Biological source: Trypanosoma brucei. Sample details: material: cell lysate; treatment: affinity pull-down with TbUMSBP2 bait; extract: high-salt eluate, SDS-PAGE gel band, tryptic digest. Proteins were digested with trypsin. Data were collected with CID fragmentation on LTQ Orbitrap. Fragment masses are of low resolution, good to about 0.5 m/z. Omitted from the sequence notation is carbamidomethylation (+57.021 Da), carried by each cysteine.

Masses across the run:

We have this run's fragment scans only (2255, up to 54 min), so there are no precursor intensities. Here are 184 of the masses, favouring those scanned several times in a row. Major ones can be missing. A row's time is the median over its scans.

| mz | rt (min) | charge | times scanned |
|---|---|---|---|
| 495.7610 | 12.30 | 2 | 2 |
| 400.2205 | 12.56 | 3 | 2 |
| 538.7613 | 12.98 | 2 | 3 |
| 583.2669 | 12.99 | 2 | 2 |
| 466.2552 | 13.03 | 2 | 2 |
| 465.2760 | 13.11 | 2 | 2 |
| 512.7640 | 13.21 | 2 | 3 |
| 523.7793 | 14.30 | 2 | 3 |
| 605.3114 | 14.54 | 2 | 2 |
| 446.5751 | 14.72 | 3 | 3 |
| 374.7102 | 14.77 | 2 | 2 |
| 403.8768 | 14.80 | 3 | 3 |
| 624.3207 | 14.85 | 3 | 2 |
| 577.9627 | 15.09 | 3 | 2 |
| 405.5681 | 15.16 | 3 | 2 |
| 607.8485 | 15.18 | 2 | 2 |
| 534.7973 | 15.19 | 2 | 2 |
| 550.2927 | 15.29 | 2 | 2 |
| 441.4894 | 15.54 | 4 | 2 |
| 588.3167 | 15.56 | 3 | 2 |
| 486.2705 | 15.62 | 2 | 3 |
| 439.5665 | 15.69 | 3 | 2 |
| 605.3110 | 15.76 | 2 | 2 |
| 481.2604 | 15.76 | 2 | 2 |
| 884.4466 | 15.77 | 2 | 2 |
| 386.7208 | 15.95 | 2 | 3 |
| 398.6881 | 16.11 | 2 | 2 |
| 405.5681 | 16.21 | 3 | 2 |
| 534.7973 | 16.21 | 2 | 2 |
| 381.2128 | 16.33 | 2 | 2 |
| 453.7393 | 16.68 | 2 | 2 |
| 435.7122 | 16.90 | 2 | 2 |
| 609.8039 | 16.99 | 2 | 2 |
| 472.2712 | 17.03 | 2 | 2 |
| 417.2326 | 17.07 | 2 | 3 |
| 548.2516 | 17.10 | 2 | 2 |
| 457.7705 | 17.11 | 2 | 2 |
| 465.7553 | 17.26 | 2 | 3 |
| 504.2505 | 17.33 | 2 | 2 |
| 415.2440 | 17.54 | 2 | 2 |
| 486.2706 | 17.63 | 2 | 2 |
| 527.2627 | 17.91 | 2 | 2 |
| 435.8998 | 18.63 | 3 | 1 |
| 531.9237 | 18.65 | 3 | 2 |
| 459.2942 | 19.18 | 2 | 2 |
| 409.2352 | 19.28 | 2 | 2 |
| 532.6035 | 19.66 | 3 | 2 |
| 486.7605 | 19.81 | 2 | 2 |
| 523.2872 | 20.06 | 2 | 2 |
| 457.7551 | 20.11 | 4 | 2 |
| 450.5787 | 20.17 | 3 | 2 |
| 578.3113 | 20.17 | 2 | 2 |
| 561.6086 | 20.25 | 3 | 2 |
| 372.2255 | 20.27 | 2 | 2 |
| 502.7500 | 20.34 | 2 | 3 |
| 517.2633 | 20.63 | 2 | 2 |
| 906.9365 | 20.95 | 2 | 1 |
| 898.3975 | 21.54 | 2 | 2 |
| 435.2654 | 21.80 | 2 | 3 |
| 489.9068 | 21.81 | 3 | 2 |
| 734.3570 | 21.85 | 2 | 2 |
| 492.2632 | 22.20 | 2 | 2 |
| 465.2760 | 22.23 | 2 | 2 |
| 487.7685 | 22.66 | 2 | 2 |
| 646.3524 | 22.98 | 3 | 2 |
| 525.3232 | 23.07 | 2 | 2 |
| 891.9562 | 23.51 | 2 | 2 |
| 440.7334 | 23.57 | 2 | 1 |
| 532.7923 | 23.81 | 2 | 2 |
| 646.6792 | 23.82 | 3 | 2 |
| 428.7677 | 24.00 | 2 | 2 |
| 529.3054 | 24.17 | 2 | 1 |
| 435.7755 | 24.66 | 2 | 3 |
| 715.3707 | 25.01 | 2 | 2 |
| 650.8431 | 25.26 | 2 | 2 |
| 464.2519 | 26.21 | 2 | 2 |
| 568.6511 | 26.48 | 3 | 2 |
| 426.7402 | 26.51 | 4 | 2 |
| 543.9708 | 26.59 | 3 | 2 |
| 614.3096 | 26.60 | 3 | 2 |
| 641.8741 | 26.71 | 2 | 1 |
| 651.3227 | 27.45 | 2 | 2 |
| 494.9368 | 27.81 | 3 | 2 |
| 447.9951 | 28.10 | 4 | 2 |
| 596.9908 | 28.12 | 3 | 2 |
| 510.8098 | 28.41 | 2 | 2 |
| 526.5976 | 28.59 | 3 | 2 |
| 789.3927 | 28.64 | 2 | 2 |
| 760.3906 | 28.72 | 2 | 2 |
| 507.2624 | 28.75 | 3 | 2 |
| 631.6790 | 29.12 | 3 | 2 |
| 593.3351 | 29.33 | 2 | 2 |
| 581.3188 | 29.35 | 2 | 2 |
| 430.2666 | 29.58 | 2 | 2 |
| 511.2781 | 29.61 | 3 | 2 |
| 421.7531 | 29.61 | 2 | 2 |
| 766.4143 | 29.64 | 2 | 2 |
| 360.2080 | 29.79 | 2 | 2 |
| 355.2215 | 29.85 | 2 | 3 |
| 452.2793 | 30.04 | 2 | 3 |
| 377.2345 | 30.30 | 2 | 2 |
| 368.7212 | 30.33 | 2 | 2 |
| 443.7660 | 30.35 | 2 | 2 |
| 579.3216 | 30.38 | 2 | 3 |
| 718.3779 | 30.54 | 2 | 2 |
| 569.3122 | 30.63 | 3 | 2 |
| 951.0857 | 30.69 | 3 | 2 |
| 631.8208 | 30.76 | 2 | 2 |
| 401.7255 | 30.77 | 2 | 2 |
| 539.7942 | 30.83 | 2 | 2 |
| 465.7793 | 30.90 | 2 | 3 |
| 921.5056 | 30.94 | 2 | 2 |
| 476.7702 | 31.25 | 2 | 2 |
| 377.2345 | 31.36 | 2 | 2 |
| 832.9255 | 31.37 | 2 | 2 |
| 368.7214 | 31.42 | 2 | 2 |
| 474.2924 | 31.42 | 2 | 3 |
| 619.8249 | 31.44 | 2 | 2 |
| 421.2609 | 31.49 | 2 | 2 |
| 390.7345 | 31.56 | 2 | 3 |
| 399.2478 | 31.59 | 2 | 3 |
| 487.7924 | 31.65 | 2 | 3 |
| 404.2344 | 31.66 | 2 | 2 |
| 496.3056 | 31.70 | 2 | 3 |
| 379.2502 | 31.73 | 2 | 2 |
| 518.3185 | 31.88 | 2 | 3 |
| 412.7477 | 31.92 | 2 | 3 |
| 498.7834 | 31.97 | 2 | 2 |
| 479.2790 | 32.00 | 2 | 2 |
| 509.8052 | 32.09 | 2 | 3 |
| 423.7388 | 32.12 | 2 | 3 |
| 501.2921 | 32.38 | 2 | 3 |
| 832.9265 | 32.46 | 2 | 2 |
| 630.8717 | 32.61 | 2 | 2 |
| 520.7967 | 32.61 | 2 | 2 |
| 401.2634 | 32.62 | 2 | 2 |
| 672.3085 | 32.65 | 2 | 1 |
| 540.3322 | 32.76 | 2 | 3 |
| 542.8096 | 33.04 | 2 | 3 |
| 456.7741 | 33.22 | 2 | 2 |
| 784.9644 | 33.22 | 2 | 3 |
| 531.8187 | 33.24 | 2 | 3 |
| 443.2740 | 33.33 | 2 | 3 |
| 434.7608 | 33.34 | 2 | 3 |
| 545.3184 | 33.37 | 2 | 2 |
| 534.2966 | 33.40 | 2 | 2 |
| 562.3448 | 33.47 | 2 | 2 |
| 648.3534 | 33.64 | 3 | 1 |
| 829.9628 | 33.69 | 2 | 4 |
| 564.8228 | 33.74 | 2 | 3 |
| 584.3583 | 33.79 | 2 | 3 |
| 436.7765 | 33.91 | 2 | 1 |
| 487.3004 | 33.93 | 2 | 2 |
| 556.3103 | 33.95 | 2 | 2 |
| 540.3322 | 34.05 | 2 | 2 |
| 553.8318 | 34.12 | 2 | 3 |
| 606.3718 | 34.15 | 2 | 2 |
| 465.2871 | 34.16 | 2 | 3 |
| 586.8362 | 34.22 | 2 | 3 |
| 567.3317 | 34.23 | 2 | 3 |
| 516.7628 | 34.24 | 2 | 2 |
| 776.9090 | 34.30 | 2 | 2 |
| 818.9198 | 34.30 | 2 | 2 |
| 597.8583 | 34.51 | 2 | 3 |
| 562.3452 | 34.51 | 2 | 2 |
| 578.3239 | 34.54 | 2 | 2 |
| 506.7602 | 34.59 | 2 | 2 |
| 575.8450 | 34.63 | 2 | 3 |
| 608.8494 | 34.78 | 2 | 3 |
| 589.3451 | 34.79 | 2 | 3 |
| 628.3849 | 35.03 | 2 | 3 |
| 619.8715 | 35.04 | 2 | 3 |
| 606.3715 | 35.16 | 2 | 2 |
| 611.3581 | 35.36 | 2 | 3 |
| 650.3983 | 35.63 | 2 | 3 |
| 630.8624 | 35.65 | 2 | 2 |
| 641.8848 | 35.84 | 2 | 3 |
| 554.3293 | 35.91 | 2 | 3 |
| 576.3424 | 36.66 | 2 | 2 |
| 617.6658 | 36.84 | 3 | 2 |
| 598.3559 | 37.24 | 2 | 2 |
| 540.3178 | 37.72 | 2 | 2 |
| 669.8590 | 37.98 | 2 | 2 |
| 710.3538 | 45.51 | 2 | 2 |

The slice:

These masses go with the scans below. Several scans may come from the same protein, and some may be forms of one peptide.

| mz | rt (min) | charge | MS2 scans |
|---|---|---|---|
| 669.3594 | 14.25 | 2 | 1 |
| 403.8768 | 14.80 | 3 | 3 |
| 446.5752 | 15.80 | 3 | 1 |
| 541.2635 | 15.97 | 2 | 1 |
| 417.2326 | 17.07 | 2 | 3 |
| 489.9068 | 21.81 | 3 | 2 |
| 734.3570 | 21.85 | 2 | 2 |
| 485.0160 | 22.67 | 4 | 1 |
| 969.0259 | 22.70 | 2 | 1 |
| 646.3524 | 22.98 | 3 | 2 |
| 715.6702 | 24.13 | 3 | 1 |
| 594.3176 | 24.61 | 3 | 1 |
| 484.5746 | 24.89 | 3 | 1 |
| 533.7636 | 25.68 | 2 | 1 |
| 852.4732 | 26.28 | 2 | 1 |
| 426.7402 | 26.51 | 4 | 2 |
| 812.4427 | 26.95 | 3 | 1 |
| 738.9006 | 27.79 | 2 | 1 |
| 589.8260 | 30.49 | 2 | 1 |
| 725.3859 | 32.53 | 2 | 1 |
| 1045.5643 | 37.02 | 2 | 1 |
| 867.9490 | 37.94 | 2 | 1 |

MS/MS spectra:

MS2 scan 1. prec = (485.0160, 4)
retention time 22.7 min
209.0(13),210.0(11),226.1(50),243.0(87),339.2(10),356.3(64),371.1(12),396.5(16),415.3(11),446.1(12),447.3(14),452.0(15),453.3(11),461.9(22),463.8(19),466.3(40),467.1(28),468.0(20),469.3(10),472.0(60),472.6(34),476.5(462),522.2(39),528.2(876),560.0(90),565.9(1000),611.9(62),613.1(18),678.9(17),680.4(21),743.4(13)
Fragment ions: 680.4 = y5, 528.2 = y13^3, 565.9 = y14^3 +L, 243.0 = b2 +NQ, 356.3 = b3 +L, 560.0 = y14-18^3, 226.1 = b2-17
ID: NQLPQNPHNTIYTIKR - 99%

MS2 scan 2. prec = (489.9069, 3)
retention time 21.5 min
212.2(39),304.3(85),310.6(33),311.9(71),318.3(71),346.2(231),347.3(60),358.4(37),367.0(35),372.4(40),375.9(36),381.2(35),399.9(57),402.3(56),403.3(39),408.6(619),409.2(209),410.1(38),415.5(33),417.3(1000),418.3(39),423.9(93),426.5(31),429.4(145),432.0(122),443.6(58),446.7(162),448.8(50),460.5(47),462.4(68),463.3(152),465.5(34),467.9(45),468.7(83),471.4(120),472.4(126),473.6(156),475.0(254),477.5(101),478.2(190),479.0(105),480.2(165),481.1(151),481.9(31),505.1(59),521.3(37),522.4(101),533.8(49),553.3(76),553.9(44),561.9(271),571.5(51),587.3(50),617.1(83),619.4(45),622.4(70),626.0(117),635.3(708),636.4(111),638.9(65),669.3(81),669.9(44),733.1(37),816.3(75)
Fragment ions: 346.2 = y3 +GNR, 622.4 = y5 +EM(ox), 417.3 = y7^2 +PN, 409.2 = b4, 522.4 = b5 +I, 635.3 = b6 +I, 318.3 = b6^2, 423.9 = b8^2 +PN, 561.9 = b10^2 +EM(ox), 410.1 = b4+i, 636.4 = b6+i
ID: GDVHIIPNEM(ox)GNR - 98%

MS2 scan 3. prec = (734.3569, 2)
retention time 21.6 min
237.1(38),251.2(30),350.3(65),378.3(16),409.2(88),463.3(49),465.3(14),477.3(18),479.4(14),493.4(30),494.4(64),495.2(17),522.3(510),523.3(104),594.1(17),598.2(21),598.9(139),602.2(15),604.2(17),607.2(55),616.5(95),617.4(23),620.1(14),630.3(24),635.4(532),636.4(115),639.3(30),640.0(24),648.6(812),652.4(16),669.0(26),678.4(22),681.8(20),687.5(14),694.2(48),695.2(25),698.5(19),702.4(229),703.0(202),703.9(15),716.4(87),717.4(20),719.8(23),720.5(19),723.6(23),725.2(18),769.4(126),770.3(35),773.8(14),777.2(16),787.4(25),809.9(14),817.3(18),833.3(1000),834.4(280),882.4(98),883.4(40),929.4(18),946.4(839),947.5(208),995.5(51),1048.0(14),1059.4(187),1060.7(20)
The same neutral mass as scan 2, in a different charge state and at about the same time. The peaks in common include that scan's b4, b5 and b6.
Fragment ions: 833.3 = y7, 946.4 = y8 +I, 1059.4 = y9 +I, 598.9 = y10^2 +H, 648.6 = y11^2 +V, 409.2 = b4, 522.3 = b5 +I, 635.4 = b6 +I, 494.4 = a5, 523.3 = b5+i, 636.4 = b6+i, 834.4 = y7+i, 947.5 = y8+i
ID: GDVHIIPNEM(ox)GNR - 99%

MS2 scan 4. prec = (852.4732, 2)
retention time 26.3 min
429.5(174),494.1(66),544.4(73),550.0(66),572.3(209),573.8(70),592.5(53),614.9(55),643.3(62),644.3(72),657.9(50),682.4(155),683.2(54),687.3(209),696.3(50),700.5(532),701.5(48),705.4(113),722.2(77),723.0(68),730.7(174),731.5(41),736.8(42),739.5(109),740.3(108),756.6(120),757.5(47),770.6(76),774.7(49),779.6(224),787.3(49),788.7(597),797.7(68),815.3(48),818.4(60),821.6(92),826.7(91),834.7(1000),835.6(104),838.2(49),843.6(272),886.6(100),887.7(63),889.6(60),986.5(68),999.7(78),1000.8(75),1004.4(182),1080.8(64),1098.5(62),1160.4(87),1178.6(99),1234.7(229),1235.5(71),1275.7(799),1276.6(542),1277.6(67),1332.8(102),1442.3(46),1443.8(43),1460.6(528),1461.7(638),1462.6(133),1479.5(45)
Fragment ions: 429.5 = y4, 544.4 = y5 +D, 700.5 = y6 +R, 815.3 = y7 +D, 886.6 = y8 +A, 999.7 = y9 +I, 550.0 = y10^2 +V, 739.5 = y13^2 +SYE, 705.4 = b6, 818.4 = b7 +I, 889.6 = b8 +A, 1004.4 = b9 +D, 1275.7 = b11 +RD, 1332.8 = b12 +G, 1460.6 = b13 +K, 779.6 = b14^2 +P, 682.4 = y6-18, 1080.8 = y10-18, 687.3 = b6-18, 986.5 = b9-18, 1443.8 = b13-17, 843.6 = precursor-18^2, 701.5 = y6+i, 887.7 = y8+i, 1276.6 = b11+i
ID: LLSYEVIADRDGKPK - 99%

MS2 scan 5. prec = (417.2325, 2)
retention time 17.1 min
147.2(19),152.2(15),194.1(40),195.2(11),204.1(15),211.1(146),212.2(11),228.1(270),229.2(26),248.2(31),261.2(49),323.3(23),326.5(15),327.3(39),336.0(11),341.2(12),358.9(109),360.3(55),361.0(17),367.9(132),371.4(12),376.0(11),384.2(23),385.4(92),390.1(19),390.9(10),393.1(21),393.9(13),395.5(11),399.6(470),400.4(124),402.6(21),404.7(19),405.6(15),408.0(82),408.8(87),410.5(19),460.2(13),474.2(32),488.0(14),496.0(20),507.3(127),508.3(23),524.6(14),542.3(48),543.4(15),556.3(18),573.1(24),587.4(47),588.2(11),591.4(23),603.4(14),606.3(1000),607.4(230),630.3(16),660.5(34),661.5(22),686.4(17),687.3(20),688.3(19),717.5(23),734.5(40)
Fragment ions: 261.2 = y3 +GGK, 360.3 = y4 +V, 507.3 = y5 +M(ox), 606.3 = y6 +V, 734.5 = y7 +Q, 367.9 = y7^2, 228.1 = b2 +VQ, 327.3 = b3 +V, 474.2 = b4 +M(ox), 687.3 = b7 +VGG, 211.1 = b2-17, 408.0 = precursor-18^2, 508.3 = y5+i, 607.4 = y6+i
ID: VQVM(ox)VGGK - 99%

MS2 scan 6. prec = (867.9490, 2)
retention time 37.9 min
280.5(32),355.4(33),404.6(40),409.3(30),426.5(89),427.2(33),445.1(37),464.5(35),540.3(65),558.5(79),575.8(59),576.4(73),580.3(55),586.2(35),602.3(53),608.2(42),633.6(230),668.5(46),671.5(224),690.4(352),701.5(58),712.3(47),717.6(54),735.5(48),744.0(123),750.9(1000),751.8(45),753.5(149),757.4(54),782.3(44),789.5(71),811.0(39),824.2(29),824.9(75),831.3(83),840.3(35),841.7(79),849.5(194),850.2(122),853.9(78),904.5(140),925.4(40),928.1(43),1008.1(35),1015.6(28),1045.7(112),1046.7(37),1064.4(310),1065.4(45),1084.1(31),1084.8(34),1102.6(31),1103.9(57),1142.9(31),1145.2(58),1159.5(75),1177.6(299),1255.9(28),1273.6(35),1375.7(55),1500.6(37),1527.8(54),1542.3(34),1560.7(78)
Fragment ions: 576.4 = y6, 633.6 = y7 +G, 690.4 = y8 +G, 789.5 = y9 +V, 904.5 = y10 +D, 1064.4 = y11 +C, 1177.6 = y12 +L, 750.9 = y15^2 +PLL, 671.5 = b6, 831.3 = b7 +C, 1045.7 = b9 +DV, 1102.6 = b10 +G, 1560.7 = b16, 427.2 = b4-18, 540.3 = b5-18, 1046.7 = b9+i, 1065.4 = y11+i
ID: SFPLLLCDVGGGGSTVR - 99%

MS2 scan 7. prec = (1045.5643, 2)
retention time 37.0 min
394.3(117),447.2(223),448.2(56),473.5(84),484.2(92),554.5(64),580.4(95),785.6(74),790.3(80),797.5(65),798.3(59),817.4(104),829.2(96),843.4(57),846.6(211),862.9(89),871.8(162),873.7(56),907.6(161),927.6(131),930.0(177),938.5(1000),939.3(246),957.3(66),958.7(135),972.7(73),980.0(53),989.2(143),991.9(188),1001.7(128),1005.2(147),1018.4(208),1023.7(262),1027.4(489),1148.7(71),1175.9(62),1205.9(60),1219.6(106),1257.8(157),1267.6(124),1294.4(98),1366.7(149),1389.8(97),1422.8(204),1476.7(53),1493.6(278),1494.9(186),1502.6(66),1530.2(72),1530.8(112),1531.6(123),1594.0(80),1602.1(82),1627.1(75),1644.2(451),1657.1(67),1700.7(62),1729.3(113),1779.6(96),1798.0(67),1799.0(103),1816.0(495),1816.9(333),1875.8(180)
Fragment ions: 447.2 = y5, 958.7 = y9, 1422.8 = y13, 1493.6 = y14 +A, 846.6 = y16^2 +VV, 1875.8 = y18 +PS, 938.5 = y18^2, 989.2 = y19^2 +T, 1530.8 = b14, 1644.2 = b15 +I, 1816.0 = b17 +GD, 972.7 = b19^2 +GA, 1476.7 = y14-17, 980.0 = y19-18^2, 797.5 = b8-18, 1627.1 = b15-17, 1798.0 = b17-18, 1799.0 = b17-17, 1389.8 = a13, 448.2 = y5+i, 1816.9 = b17+i
ID: ITPSVVAFTDTERLIGDGAK - 99%

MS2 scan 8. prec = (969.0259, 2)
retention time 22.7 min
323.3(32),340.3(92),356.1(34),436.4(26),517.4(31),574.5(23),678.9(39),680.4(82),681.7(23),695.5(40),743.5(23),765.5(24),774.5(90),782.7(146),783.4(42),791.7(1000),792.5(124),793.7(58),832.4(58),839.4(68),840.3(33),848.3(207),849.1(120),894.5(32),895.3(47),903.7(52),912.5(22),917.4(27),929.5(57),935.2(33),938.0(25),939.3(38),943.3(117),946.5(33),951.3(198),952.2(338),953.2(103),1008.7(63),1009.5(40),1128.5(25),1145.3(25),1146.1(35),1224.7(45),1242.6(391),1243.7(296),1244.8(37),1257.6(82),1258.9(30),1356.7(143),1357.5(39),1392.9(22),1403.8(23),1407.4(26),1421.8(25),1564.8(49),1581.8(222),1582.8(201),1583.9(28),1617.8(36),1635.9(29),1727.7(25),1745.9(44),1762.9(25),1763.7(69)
Fragment ions: 517.4 = y4, 680.4 = y5 +Y, 894.5 = y7 +TI, 1008.7 = y8 +N, 1242.6 = y10 +PH, 1356.7 = y11 +N, 678.9 = y11^2, 1581.8 = y13 +PQ, 791.7 = y13^2, 848.3 = y14^2 +L, 356.1 = b3 +NQL, 695.5 = b6 +PQN, 929.5 = b8 +PH, 1257.6 = b11 +NTI, 1762.9 = b15, 1224.7 = y10-18, 1564.8 = y13-17, 782.7 = y13-18^2, 774.5 = b7-18, 912.5 = b8-17, 1403.8 = b12-17, 1617.8 = b14-17, 1745.9 = b15-17, 1243.7 = y10+i, 1582.8 = y13+i
ID: NQLPQNPHNTIYTIKR - 99%

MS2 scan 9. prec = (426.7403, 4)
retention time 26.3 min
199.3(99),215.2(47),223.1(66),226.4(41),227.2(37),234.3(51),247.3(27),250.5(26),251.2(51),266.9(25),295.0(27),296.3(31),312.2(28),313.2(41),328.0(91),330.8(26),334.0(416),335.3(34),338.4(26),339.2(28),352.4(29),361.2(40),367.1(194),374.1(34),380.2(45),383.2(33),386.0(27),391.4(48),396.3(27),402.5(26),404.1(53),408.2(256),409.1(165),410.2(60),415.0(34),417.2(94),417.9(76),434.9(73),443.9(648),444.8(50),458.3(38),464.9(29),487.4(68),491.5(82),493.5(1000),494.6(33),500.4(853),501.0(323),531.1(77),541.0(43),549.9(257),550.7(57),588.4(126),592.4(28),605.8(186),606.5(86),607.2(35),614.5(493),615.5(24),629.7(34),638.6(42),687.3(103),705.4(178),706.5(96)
Fragment ions: 408.2 = y7^2, 443.9 = y8^2 +A, 500.4 = y9^2 +I, 334.0 = y9^3, 549.9 = y10^2 +V, 367.1 = y10^3, 614.5 = y11^2 +E, 493.5 = y13^3 +SY, 606.5 = b5, 705.4 = b6 +V, 491.5 = y9-18^2, 588.4 = b5-18, 199.3 = a2, 706.5 = b6+i
ID: LLSYEVIADRDGKPK - 99%

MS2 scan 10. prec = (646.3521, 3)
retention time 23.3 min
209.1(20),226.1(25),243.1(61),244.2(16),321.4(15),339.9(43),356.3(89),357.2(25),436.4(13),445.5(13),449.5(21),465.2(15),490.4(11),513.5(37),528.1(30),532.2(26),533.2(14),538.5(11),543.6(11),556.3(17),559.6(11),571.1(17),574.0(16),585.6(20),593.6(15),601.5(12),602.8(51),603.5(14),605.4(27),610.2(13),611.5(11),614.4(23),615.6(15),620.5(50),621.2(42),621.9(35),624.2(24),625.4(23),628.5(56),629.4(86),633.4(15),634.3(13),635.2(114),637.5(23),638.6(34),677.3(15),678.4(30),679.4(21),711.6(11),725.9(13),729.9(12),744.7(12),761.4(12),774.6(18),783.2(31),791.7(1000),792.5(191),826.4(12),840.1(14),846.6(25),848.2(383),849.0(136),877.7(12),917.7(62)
The same neutral mass as scan 8, in a different charge state. Shared peaks include scan 8's b3, y13^2 and y14^2.
Fragment ions: 621.9 = y10^2, 791.7 = y13^2 +PQN, 848.2 = y14^2 +L, 243.1 = b2 +NQ, 356.3 = b3 +L, 629.4 = b11^2, 226.1 = b2-17, 678.4 = b6-17, 357.2 = b3+i
ID: NQLPQNPHNTIYTIKR - 99%

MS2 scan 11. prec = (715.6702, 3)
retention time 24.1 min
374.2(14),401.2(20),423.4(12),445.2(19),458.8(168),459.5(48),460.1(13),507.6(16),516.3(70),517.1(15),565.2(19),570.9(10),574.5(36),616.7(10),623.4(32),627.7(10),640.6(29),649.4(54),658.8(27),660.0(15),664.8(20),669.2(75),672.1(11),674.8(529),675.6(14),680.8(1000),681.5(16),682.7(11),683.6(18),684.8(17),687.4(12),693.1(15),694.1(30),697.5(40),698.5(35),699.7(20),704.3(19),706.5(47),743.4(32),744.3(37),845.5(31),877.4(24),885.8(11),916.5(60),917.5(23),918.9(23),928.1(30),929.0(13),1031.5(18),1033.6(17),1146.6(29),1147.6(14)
Fragment ions: no ion series assigned
ID: unknown

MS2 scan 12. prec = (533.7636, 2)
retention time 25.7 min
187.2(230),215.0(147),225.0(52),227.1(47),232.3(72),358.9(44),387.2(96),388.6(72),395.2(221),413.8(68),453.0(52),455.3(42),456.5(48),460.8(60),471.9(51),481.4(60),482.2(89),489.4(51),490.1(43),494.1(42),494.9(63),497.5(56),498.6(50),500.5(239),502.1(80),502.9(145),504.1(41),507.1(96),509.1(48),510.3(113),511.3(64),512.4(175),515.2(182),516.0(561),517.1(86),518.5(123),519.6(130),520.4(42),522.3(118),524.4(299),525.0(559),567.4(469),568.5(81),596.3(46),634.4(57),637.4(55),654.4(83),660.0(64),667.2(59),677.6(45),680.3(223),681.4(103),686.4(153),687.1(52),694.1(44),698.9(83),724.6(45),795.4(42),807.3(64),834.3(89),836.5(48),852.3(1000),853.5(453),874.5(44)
Fragment ions: 232.3 = y2 +GR, 395.2 = y3 +Y, 510.3 = y4 +D, 567.4 = y5 +G, 680.3 = y6 +I, 795.4 = y7 +D, 852.3 = y8 +G, 215.0 = b2 +TL, 387.2 = b4 +GD, 482.2 = b5-18, 654.4 = b7-18, 874.5 = b9-18, 187.2 = a2, 525.0 = precursor-18^2, 568.5 = y5+i, 681.4 = y6+i, 853.5 = y8+i
ID: TLGDIGDYGR - 99%

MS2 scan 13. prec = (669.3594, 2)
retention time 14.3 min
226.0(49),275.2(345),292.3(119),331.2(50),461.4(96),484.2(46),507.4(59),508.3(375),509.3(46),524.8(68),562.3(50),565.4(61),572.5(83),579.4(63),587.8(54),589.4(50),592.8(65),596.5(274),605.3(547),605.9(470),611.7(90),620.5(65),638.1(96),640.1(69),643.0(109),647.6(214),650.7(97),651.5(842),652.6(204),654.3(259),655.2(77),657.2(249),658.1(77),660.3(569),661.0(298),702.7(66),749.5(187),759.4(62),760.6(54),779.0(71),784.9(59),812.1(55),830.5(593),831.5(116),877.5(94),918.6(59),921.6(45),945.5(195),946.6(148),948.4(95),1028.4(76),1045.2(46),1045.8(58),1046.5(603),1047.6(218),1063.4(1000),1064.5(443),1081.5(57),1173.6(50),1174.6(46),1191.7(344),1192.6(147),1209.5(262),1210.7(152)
Fragment ions: 275.2 = y2 +KK, 461.4 = y4 +AD, 589.4 = y5 +Q, 759.4 = y7 +AV, 830.5 = y8 +A, 945.5 = y9 +D, 1046.5 = y10 +T, 1209.5 = y11 +Y, 605.3 = y11^2, 292.3 = b2 +KY, 508.3 = b4 +TD, 579.4 = b5 +A, 749.5 = b7 +AV, 877.5 = b8 +Q, 948.4 = b9 +A, 1063.4 = b10 +D, 1191.7 = b11 +K, 572.5 = y5-17, 1028.4 = y10-18, 562.3 = b5-17, 1173.6 = b11-18, 596.5 = b11^2 or y11-18^2, 660.3 = precursor-18^2, 509.3 = b4+i, 831.5 = y8+i, 946.6 = y9+i, 1047.6 = y10+i, 1064.5 = b10+i, 1192.6 = b11+i, 1210.7 = y11+i
ID: KYTDAAVQADKK - 98%

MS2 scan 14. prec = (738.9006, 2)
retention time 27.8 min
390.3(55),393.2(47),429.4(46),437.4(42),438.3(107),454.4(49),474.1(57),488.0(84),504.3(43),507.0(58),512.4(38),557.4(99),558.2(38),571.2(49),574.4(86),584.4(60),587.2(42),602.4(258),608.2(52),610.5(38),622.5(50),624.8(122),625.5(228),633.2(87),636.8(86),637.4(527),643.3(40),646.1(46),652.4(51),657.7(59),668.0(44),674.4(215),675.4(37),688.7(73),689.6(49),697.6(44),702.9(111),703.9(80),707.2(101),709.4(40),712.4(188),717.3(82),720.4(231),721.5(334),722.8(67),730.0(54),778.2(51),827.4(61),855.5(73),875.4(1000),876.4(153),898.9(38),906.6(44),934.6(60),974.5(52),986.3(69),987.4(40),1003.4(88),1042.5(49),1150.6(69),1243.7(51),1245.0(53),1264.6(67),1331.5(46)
Fragment ions: 622.5 = y5, 721.5 = y6 +V, 875.4 = y8 +PG, 438.3 = y8^2, 1003.4 = y9 +Q, 1150.6 = y10 +F, 1264.6 = y12 +GG, 633.2 = y12^2, 602.4 = b6, 855.5 = b9 +PGV, 1243.7 = b12 +M(ox)QI, 584.4 = b6-18, 574.4 = a6, 974.5 = a10, 730.0 = precursor-18^2, 876.4 = y8+i
ID: LVGGFQPGVM(ox)QISK - 99%

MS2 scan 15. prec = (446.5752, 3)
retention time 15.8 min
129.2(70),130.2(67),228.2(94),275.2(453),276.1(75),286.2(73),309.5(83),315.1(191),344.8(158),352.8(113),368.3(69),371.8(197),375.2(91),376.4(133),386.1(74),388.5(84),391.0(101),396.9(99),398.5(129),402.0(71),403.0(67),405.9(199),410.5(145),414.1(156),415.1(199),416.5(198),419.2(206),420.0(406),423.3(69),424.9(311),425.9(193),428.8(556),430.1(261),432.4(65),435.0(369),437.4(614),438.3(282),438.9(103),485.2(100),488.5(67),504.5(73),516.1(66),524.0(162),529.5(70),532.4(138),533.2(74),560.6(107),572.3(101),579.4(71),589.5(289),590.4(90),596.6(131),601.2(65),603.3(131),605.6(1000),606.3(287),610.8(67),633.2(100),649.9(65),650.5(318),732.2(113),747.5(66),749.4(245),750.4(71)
Same neutral mass as scan 13, at another charge, but 2 min later. Recurring here: scan 13's b5, b7, y2, y5 and y11^2.
Fragment ions: 275.2 = y2 +KK, 589.5 = y5 +QAD, 344.8 = y6^2 +V, 605.6 = y11^2, 579.4 = b5, 650.5 = b6 +A, 749.4 = b7 +V, 532.4 = b10^2 +QAD, 572.3 = y5-17, 375.2 = b7^2 or b3-18, 596.6 = b11^2 or y11-18^2, 590.4 = y5+i, 750.4 = b7+i
ID: KYTDAAVQADKK - 99%

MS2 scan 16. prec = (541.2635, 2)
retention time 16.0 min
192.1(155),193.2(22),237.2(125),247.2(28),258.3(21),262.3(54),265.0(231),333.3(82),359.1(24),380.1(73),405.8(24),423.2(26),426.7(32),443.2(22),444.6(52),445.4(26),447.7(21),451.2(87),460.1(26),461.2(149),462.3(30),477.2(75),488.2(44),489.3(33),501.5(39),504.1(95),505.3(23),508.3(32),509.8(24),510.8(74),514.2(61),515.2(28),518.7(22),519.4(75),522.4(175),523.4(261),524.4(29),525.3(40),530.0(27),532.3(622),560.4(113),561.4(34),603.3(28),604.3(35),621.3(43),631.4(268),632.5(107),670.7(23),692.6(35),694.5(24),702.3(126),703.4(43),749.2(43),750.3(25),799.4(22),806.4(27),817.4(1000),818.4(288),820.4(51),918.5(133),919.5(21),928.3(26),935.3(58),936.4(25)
Against scan 13, this peptide measures about 256.19 Da lighter. Shifted by that mass: that scan's b8 to 621.3 (b6 here), b11 to 935.3 (b9 here), y5 to 333.3 (y3 here).
Fragment ions: 262.3 = y2 +DK, 333.3 = y3 +A, 461.2 = y4 +Q, 560.4 = y5 +V, 631.4 = y6 +A, 702.3 = y7 +A, 817.4 = y8 +D, 918.5 = y9 +T, 265.0 = b2 +YT, 380.1 = b3 +D, 451.2 = b4 +A, 522.4 = b5 +A, 621.3 = b6 +V, 749.2 = b7 +Q, 820.4 = b8 +A, 935.3 = b9 +D, 443.2 = y4-18, 799.4 = y8-18, 247.2 = b2-18, 504.1 = b5-18, 603.3 = b6-18, 237.2 = a2, 423.2 = a4, 532.3 = precursor-18^2, 462.3 = y4+i, 505.3 = b5-18+i, 561.4 = y5+i, 632.5 = y6+i, 703.4 = y7+i, 750.3 = b7+i, 818.4 = y8+i, 919.5 = y9+i, 936.4 = b9+i
ID: YTDAAVQADK - 99%

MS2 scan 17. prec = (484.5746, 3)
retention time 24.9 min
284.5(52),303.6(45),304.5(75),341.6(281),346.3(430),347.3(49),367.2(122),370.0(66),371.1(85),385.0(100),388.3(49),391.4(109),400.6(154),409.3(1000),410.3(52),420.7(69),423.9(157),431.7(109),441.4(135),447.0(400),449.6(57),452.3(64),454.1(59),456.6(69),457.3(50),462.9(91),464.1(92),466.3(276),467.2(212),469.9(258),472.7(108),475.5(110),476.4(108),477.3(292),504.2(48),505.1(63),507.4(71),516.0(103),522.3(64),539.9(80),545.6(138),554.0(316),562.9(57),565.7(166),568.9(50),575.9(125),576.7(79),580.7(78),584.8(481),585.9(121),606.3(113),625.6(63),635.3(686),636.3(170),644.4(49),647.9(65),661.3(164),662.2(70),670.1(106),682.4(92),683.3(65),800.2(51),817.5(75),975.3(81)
Relative to scan 2, this peptide measures about 16.00 Da lighter. Shared peaks include scan 2's b6, b8^2 and y3. Moved by the same mass, divided by the ion's charge: scan 2's b10^2 to 554.0, y5 to 606.3.
Fragment ions: 346.3 = y3 +GNR, 477.3 = y4 +M, 606.3 = y5 +E, 817.5 = y7 +PN, 635.3 = b6, 423.9 = b8^2 +PN, 554.0 = b10^2 +EM, 409.3 = b4 or y7^2, 636.3 = b6+i
ID: GDVHIIPNEMGNR - 98%

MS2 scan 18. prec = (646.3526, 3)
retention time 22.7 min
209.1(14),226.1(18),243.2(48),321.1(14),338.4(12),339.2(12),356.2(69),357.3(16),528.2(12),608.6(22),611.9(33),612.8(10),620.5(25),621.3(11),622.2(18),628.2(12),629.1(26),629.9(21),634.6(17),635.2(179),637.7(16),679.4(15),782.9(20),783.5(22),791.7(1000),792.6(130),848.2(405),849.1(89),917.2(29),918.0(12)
The same neutral mass as scan 8, in a different charge state and at about the same time. The peaks in common include that scan's b3, y13^2 and y14^2.
Fragment ions: 791.7 = y13^2, 848.2 = y14^2 +L, 608.6 = y15^3 +Q, 243.2 = b2 +NQ, 356.2 = b3 +L, 620.5 = b11-18^2, 357.3 = b3+i
ID: NQLPQNPHNTIYTIKR - 90%

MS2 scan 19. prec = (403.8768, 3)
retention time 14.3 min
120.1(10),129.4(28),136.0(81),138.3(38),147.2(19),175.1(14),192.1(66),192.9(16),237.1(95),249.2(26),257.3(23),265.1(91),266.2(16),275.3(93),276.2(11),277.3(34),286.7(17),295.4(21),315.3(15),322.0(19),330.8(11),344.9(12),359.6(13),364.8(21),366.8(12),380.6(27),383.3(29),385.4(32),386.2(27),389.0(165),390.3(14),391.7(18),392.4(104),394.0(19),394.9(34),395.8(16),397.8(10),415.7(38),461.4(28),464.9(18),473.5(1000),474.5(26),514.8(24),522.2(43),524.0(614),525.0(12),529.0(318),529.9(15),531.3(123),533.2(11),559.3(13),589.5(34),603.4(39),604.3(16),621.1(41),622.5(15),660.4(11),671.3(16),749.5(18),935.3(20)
Against scan 15, the neutral mass is about 128.10 Da lighter. The peaks in common include that scan's y2 and y5. Shifted by that mass: that scan's b6 to 522.2 (b5 here).
Fragment ions: 275.3 = y2 +KK, 138.3 = y2^2, 461.4 = y4 +AD, 589.5 = y5 +Q, 295.4 = y5^2, 380.6 = y7^2 +AV, 415.7 = y8^2 +A, 473.5 = y9^2 +D, 524.0 = y10^2 +T, 265.1 = b2 +YT, 522.2 = b5 +DAA, 935.3 = b9, 257.3 = y2-18, 514.8 = y10-18^2, 603.4 = b6-18, 237.1 = a2, 136.0 = immonium Y, 604.3 = b6-18+i
ID: YTDAAVQADKK - 99%

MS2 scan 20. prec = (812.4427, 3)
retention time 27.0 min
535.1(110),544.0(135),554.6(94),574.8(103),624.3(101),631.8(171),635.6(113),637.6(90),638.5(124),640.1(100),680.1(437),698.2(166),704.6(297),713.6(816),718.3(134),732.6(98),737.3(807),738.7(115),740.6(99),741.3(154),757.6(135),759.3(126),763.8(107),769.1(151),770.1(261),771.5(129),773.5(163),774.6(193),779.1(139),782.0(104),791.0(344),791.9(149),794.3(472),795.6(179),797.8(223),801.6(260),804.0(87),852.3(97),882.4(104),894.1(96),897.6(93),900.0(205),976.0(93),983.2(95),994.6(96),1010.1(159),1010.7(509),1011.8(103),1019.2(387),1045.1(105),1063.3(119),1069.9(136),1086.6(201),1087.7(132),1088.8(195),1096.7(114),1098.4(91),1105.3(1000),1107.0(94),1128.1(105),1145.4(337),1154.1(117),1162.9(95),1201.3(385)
Fragment ions: 852.3 = y7, 1086.6 = y9 +PH, 713.6 = y12^2 +PQN, 770.1 = y13^2 +L, 1019.2 = y18^2, 680.1 = y18^3, 1105.3 = y20^2 +GD, 737.3 = y20^3, 554.6 = b11^2, 900.0 = b17^2, 1088.8 = b20^2 +IYT, 1145.4 = b21^2 +I, 1087.7 = y9+i
ID: LIGDGAKNQLPQNPHNTIYTIK - 99%

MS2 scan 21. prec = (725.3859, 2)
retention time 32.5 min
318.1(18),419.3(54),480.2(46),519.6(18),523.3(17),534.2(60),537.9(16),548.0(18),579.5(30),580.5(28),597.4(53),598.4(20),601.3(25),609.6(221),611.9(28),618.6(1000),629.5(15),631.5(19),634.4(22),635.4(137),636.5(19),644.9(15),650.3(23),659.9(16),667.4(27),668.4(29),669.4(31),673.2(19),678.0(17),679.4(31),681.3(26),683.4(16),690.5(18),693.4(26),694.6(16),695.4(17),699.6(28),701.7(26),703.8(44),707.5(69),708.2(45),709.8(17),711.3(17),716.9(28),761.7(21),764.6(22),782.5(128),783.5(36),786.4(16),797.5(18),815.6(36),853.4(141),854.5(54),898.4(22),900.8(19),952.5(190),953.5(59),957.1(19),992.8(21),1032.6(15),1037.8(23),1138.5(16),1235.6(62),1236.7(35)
Against scan 7, this peptide measures about 640.36 Da lighter. Moved by the same mass, divided by the ion's charge: scan 7's y13 to 782.5 (y6 here), y14 to 853.4 (y7 here), y18 to 1235.6 (y11 here), y18^2 to 618.6 (y11^2 here).
Fragment ions: 419.3 = y3 +TE(me)R, 534.2 = y4 +D, 635.4 = y5 +T, 782.5 = y6 +F, 853.4 = y7 +A, 952.5 = y8 +V, 1235.6 = y11 +PSV, 618.6 = y11^2, 597.4 = b6, 668.4 = b7 +A, 815.6 = b8 +F, 609.6 = y11-18^2, 579.5 = b6-18, 598.4 = b6+i, 636.5 = y5+i, 783.5 = y6+i, 854.5 = y7+i, 953.5 = y8+i, 1236.7 = y11+i
ID: ITPSVVAFTDTE(me)R - 85%; alternatively something unlisted - 15%

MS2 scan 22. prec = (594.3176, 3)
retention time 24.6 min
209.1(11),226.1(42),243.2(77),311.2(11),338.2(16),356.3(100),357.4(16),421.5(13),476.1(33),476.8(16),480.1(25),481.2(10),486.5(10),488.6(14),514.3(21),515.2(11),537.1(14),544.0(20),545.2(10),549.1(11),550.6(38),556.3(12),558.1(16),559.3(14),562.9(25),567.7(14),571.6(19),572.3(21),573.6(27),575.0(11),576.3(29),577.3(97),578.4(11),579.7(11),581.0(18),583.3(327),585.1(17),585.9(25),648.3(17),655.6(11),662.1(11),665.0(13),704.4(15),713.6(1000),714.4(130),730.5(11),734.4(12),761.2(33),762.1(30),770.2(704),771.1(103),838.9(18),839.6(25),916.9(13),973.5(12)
Against scan 10, the neutral mass is about 156.10 Da lighter. The peaks in common include scan 10's b2 and b3. Shifted by that mass, divided by the ion's charge: that scan's y10^2 to 544.0 (y9^2 here), y13^2 to 713.6 (y12^2 here), y14^2 to 770.2 (y13^2 here).
Fragment ions: 544.0 = y9^2, 713.6 = y12^2 +PQN, 476.1 = y12^3, 770.2 = y13^2 +L, 243.2 = b2 +NQ, 356.3 = b3 +L, 226.1 = b2-17, 357.4 = b3+i
ID: NQLPQNPHNTIYTIK - 90%

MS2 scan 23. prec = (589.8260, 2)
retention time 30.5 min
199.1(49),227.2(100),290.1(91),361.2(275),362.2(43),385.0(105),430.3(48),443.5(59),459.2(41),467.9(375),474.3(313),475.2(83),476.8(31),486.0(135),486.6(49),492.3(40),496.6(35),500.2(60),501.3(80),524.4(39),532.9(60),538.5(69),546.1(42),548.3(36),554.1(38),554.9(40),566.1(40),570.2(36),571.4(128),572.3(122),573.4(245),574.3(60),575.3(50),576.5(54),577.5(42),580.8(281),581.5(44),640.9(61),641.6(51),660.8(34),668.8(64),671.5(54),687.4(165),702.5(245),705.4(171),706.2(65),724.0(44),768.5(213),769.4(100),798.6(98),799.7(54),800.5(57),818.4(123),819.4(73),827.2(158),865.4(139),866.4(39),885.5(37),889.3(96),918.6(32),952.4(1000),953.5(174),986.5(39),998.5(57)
Compared with scan 4, the neutral mass is about 525.29 Da lighter. Recurring here: that scan's b6 and b7. Moved by the same mass, divided by the ion's charge: scan 4's y7 to 290.1 (y2 here), y8 to 361.2 (y3 here), y9 to 474.3 (y4 here), y13^2 to 476.8 (y8^2 here).
Fragment ions: 290.1 = y2 +DR, 361.2 = y3 +A, 474.3 = y4 +I, 573.4 = y5 +V, 702.5 = y6 +E, 865.4 = y7 +Y, 952.4 = y8 +S, 476.8 = y8^2, 227.2 = b2 +LL, 705.4 = b6, 818.4 = b7 +I, 467.9 = y8-18^2, 459.2 = b4-18, 687.4 = b6-18, 800.5 = b7-18, 986.5 = b9-18, 199.1 = a2, 580.8 = precursor-18^2, 362.2 = y3+i, 475.2 = y4+i, 574.3 = y5+i, 706.2 = b6+i, 819.4 = b7+i, 866.4 = y7+i, 953.5 = y8+i
ID: LLSYEVIADR - 99%

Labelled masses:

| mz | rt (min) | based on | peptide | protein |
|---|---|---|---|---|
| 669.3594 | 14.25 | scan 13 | KYTDAAVQADKK | Glucose-regulated protein 78, putative (Q384Q5) |
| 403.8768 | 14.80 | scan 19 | YTDAAVQADKK | Glucose-regulated protein 78, putative (Q384Q5) |
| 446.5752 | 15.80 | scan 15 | KYTDAAVQADKK | Glucose-regulated protein 78, putative (Q384Q5) |
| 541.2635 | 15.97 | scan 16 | YTDAAVQADK | Glucose-regulated protein 78, putative (Q384Q5) |
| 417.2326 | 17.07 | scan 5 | VQVM(ox)VGGK | Glucose-regulated protein 78, putative (Q384Q5) |
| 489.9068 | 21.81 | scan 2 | GDVHIIPNEM(ox)GNR | Glucose-regulated protein 78, putative (Q384Q5) |
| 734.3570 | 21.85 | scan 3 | GDVHIIPNEM(ox)GNR | Glucose-regulated protein 78, putative (Q384Q5) |
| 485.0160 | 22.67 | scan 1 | NQLPQNPHNTIYTIKR | Glucose-regulated protein 78, putative (Q384Q5) |
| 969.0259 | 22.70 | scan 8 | NQLPQNPHNTIYTIKR | Glucose-regulated protein 78, putative (Q384Q5) |
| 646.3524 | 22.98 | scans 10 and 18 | NQLPQNPHNTIYTIKR | Glucose-regulated protein 78, putative (Q384Q5) |
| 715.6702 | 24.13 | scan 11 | no label | - |
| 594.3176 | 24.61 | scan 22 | NQLPQNPHNTIYTIK | Glucose-regulated protein 78, putative (Q384Q5) |
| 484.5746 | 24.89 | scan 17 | GDVHIIPNEMGNR | Glucose-regulated protein 78, putative (Q384Q5) |
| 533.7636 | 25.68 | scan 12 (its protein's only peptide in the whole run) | TLGDIGDYGR | Mitochondrial intermediate peptidase, putative (Q389Z4) (rests on one peptide) |
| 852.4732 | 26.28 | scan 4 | LLSYEVIADRDGKPK | Glucose-regulated protein 78, putative (Q384Q5) |
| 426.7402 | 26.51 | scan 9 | LLSYEVIADRDGKPK | Glucose-regulated protein 78, putative (Q384Q5) |
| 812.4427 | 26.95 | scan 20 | LIGDGAKNQLPQNPHNTIYTIK | Glucose-regulated protein 78, putative (Q384Q5) |
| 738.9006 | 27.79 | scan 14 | LVGGFQPGVM(ox)QISK | Tb08.10J17.170 |
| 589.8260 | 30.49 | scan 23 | LLSYEVIADR | Glucose-regulated protein 78, putative (Q384Q5) |
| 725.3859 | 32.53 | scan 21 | ITPSVVAFTDTE(me)R | Glucose-regulated protein 78, putative (Q384Q5) |
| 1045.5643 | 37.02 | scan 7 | ITPSVVAFTDTERLIGDGAK | Glucose-regulated protein 78, putative (Q384Q5) |
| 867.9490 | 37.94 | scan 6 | SFPLLLCDVGGGGSTVR | Tb08.10J17.170 |

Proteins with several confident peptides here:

- Scans 1, 2, 3, 4, 5, 7, 8, 9, 10, 13, 15, 16, 17, 18, 19, 20, 21, 22 and 23: 12 peptides of Glucose-regulated protein 78, putative (Tb11.02.5450, Q384Q5). These scans cover residues 52-100 and 105-139 of its 653 residues.
- Scans 6 and 14: 2 peptides of Flagellum-adhesion glycoprotein (Tb08.10J17.170, Q581C1). These scans cover residues 75-91 and 202-215 of its 546 residues.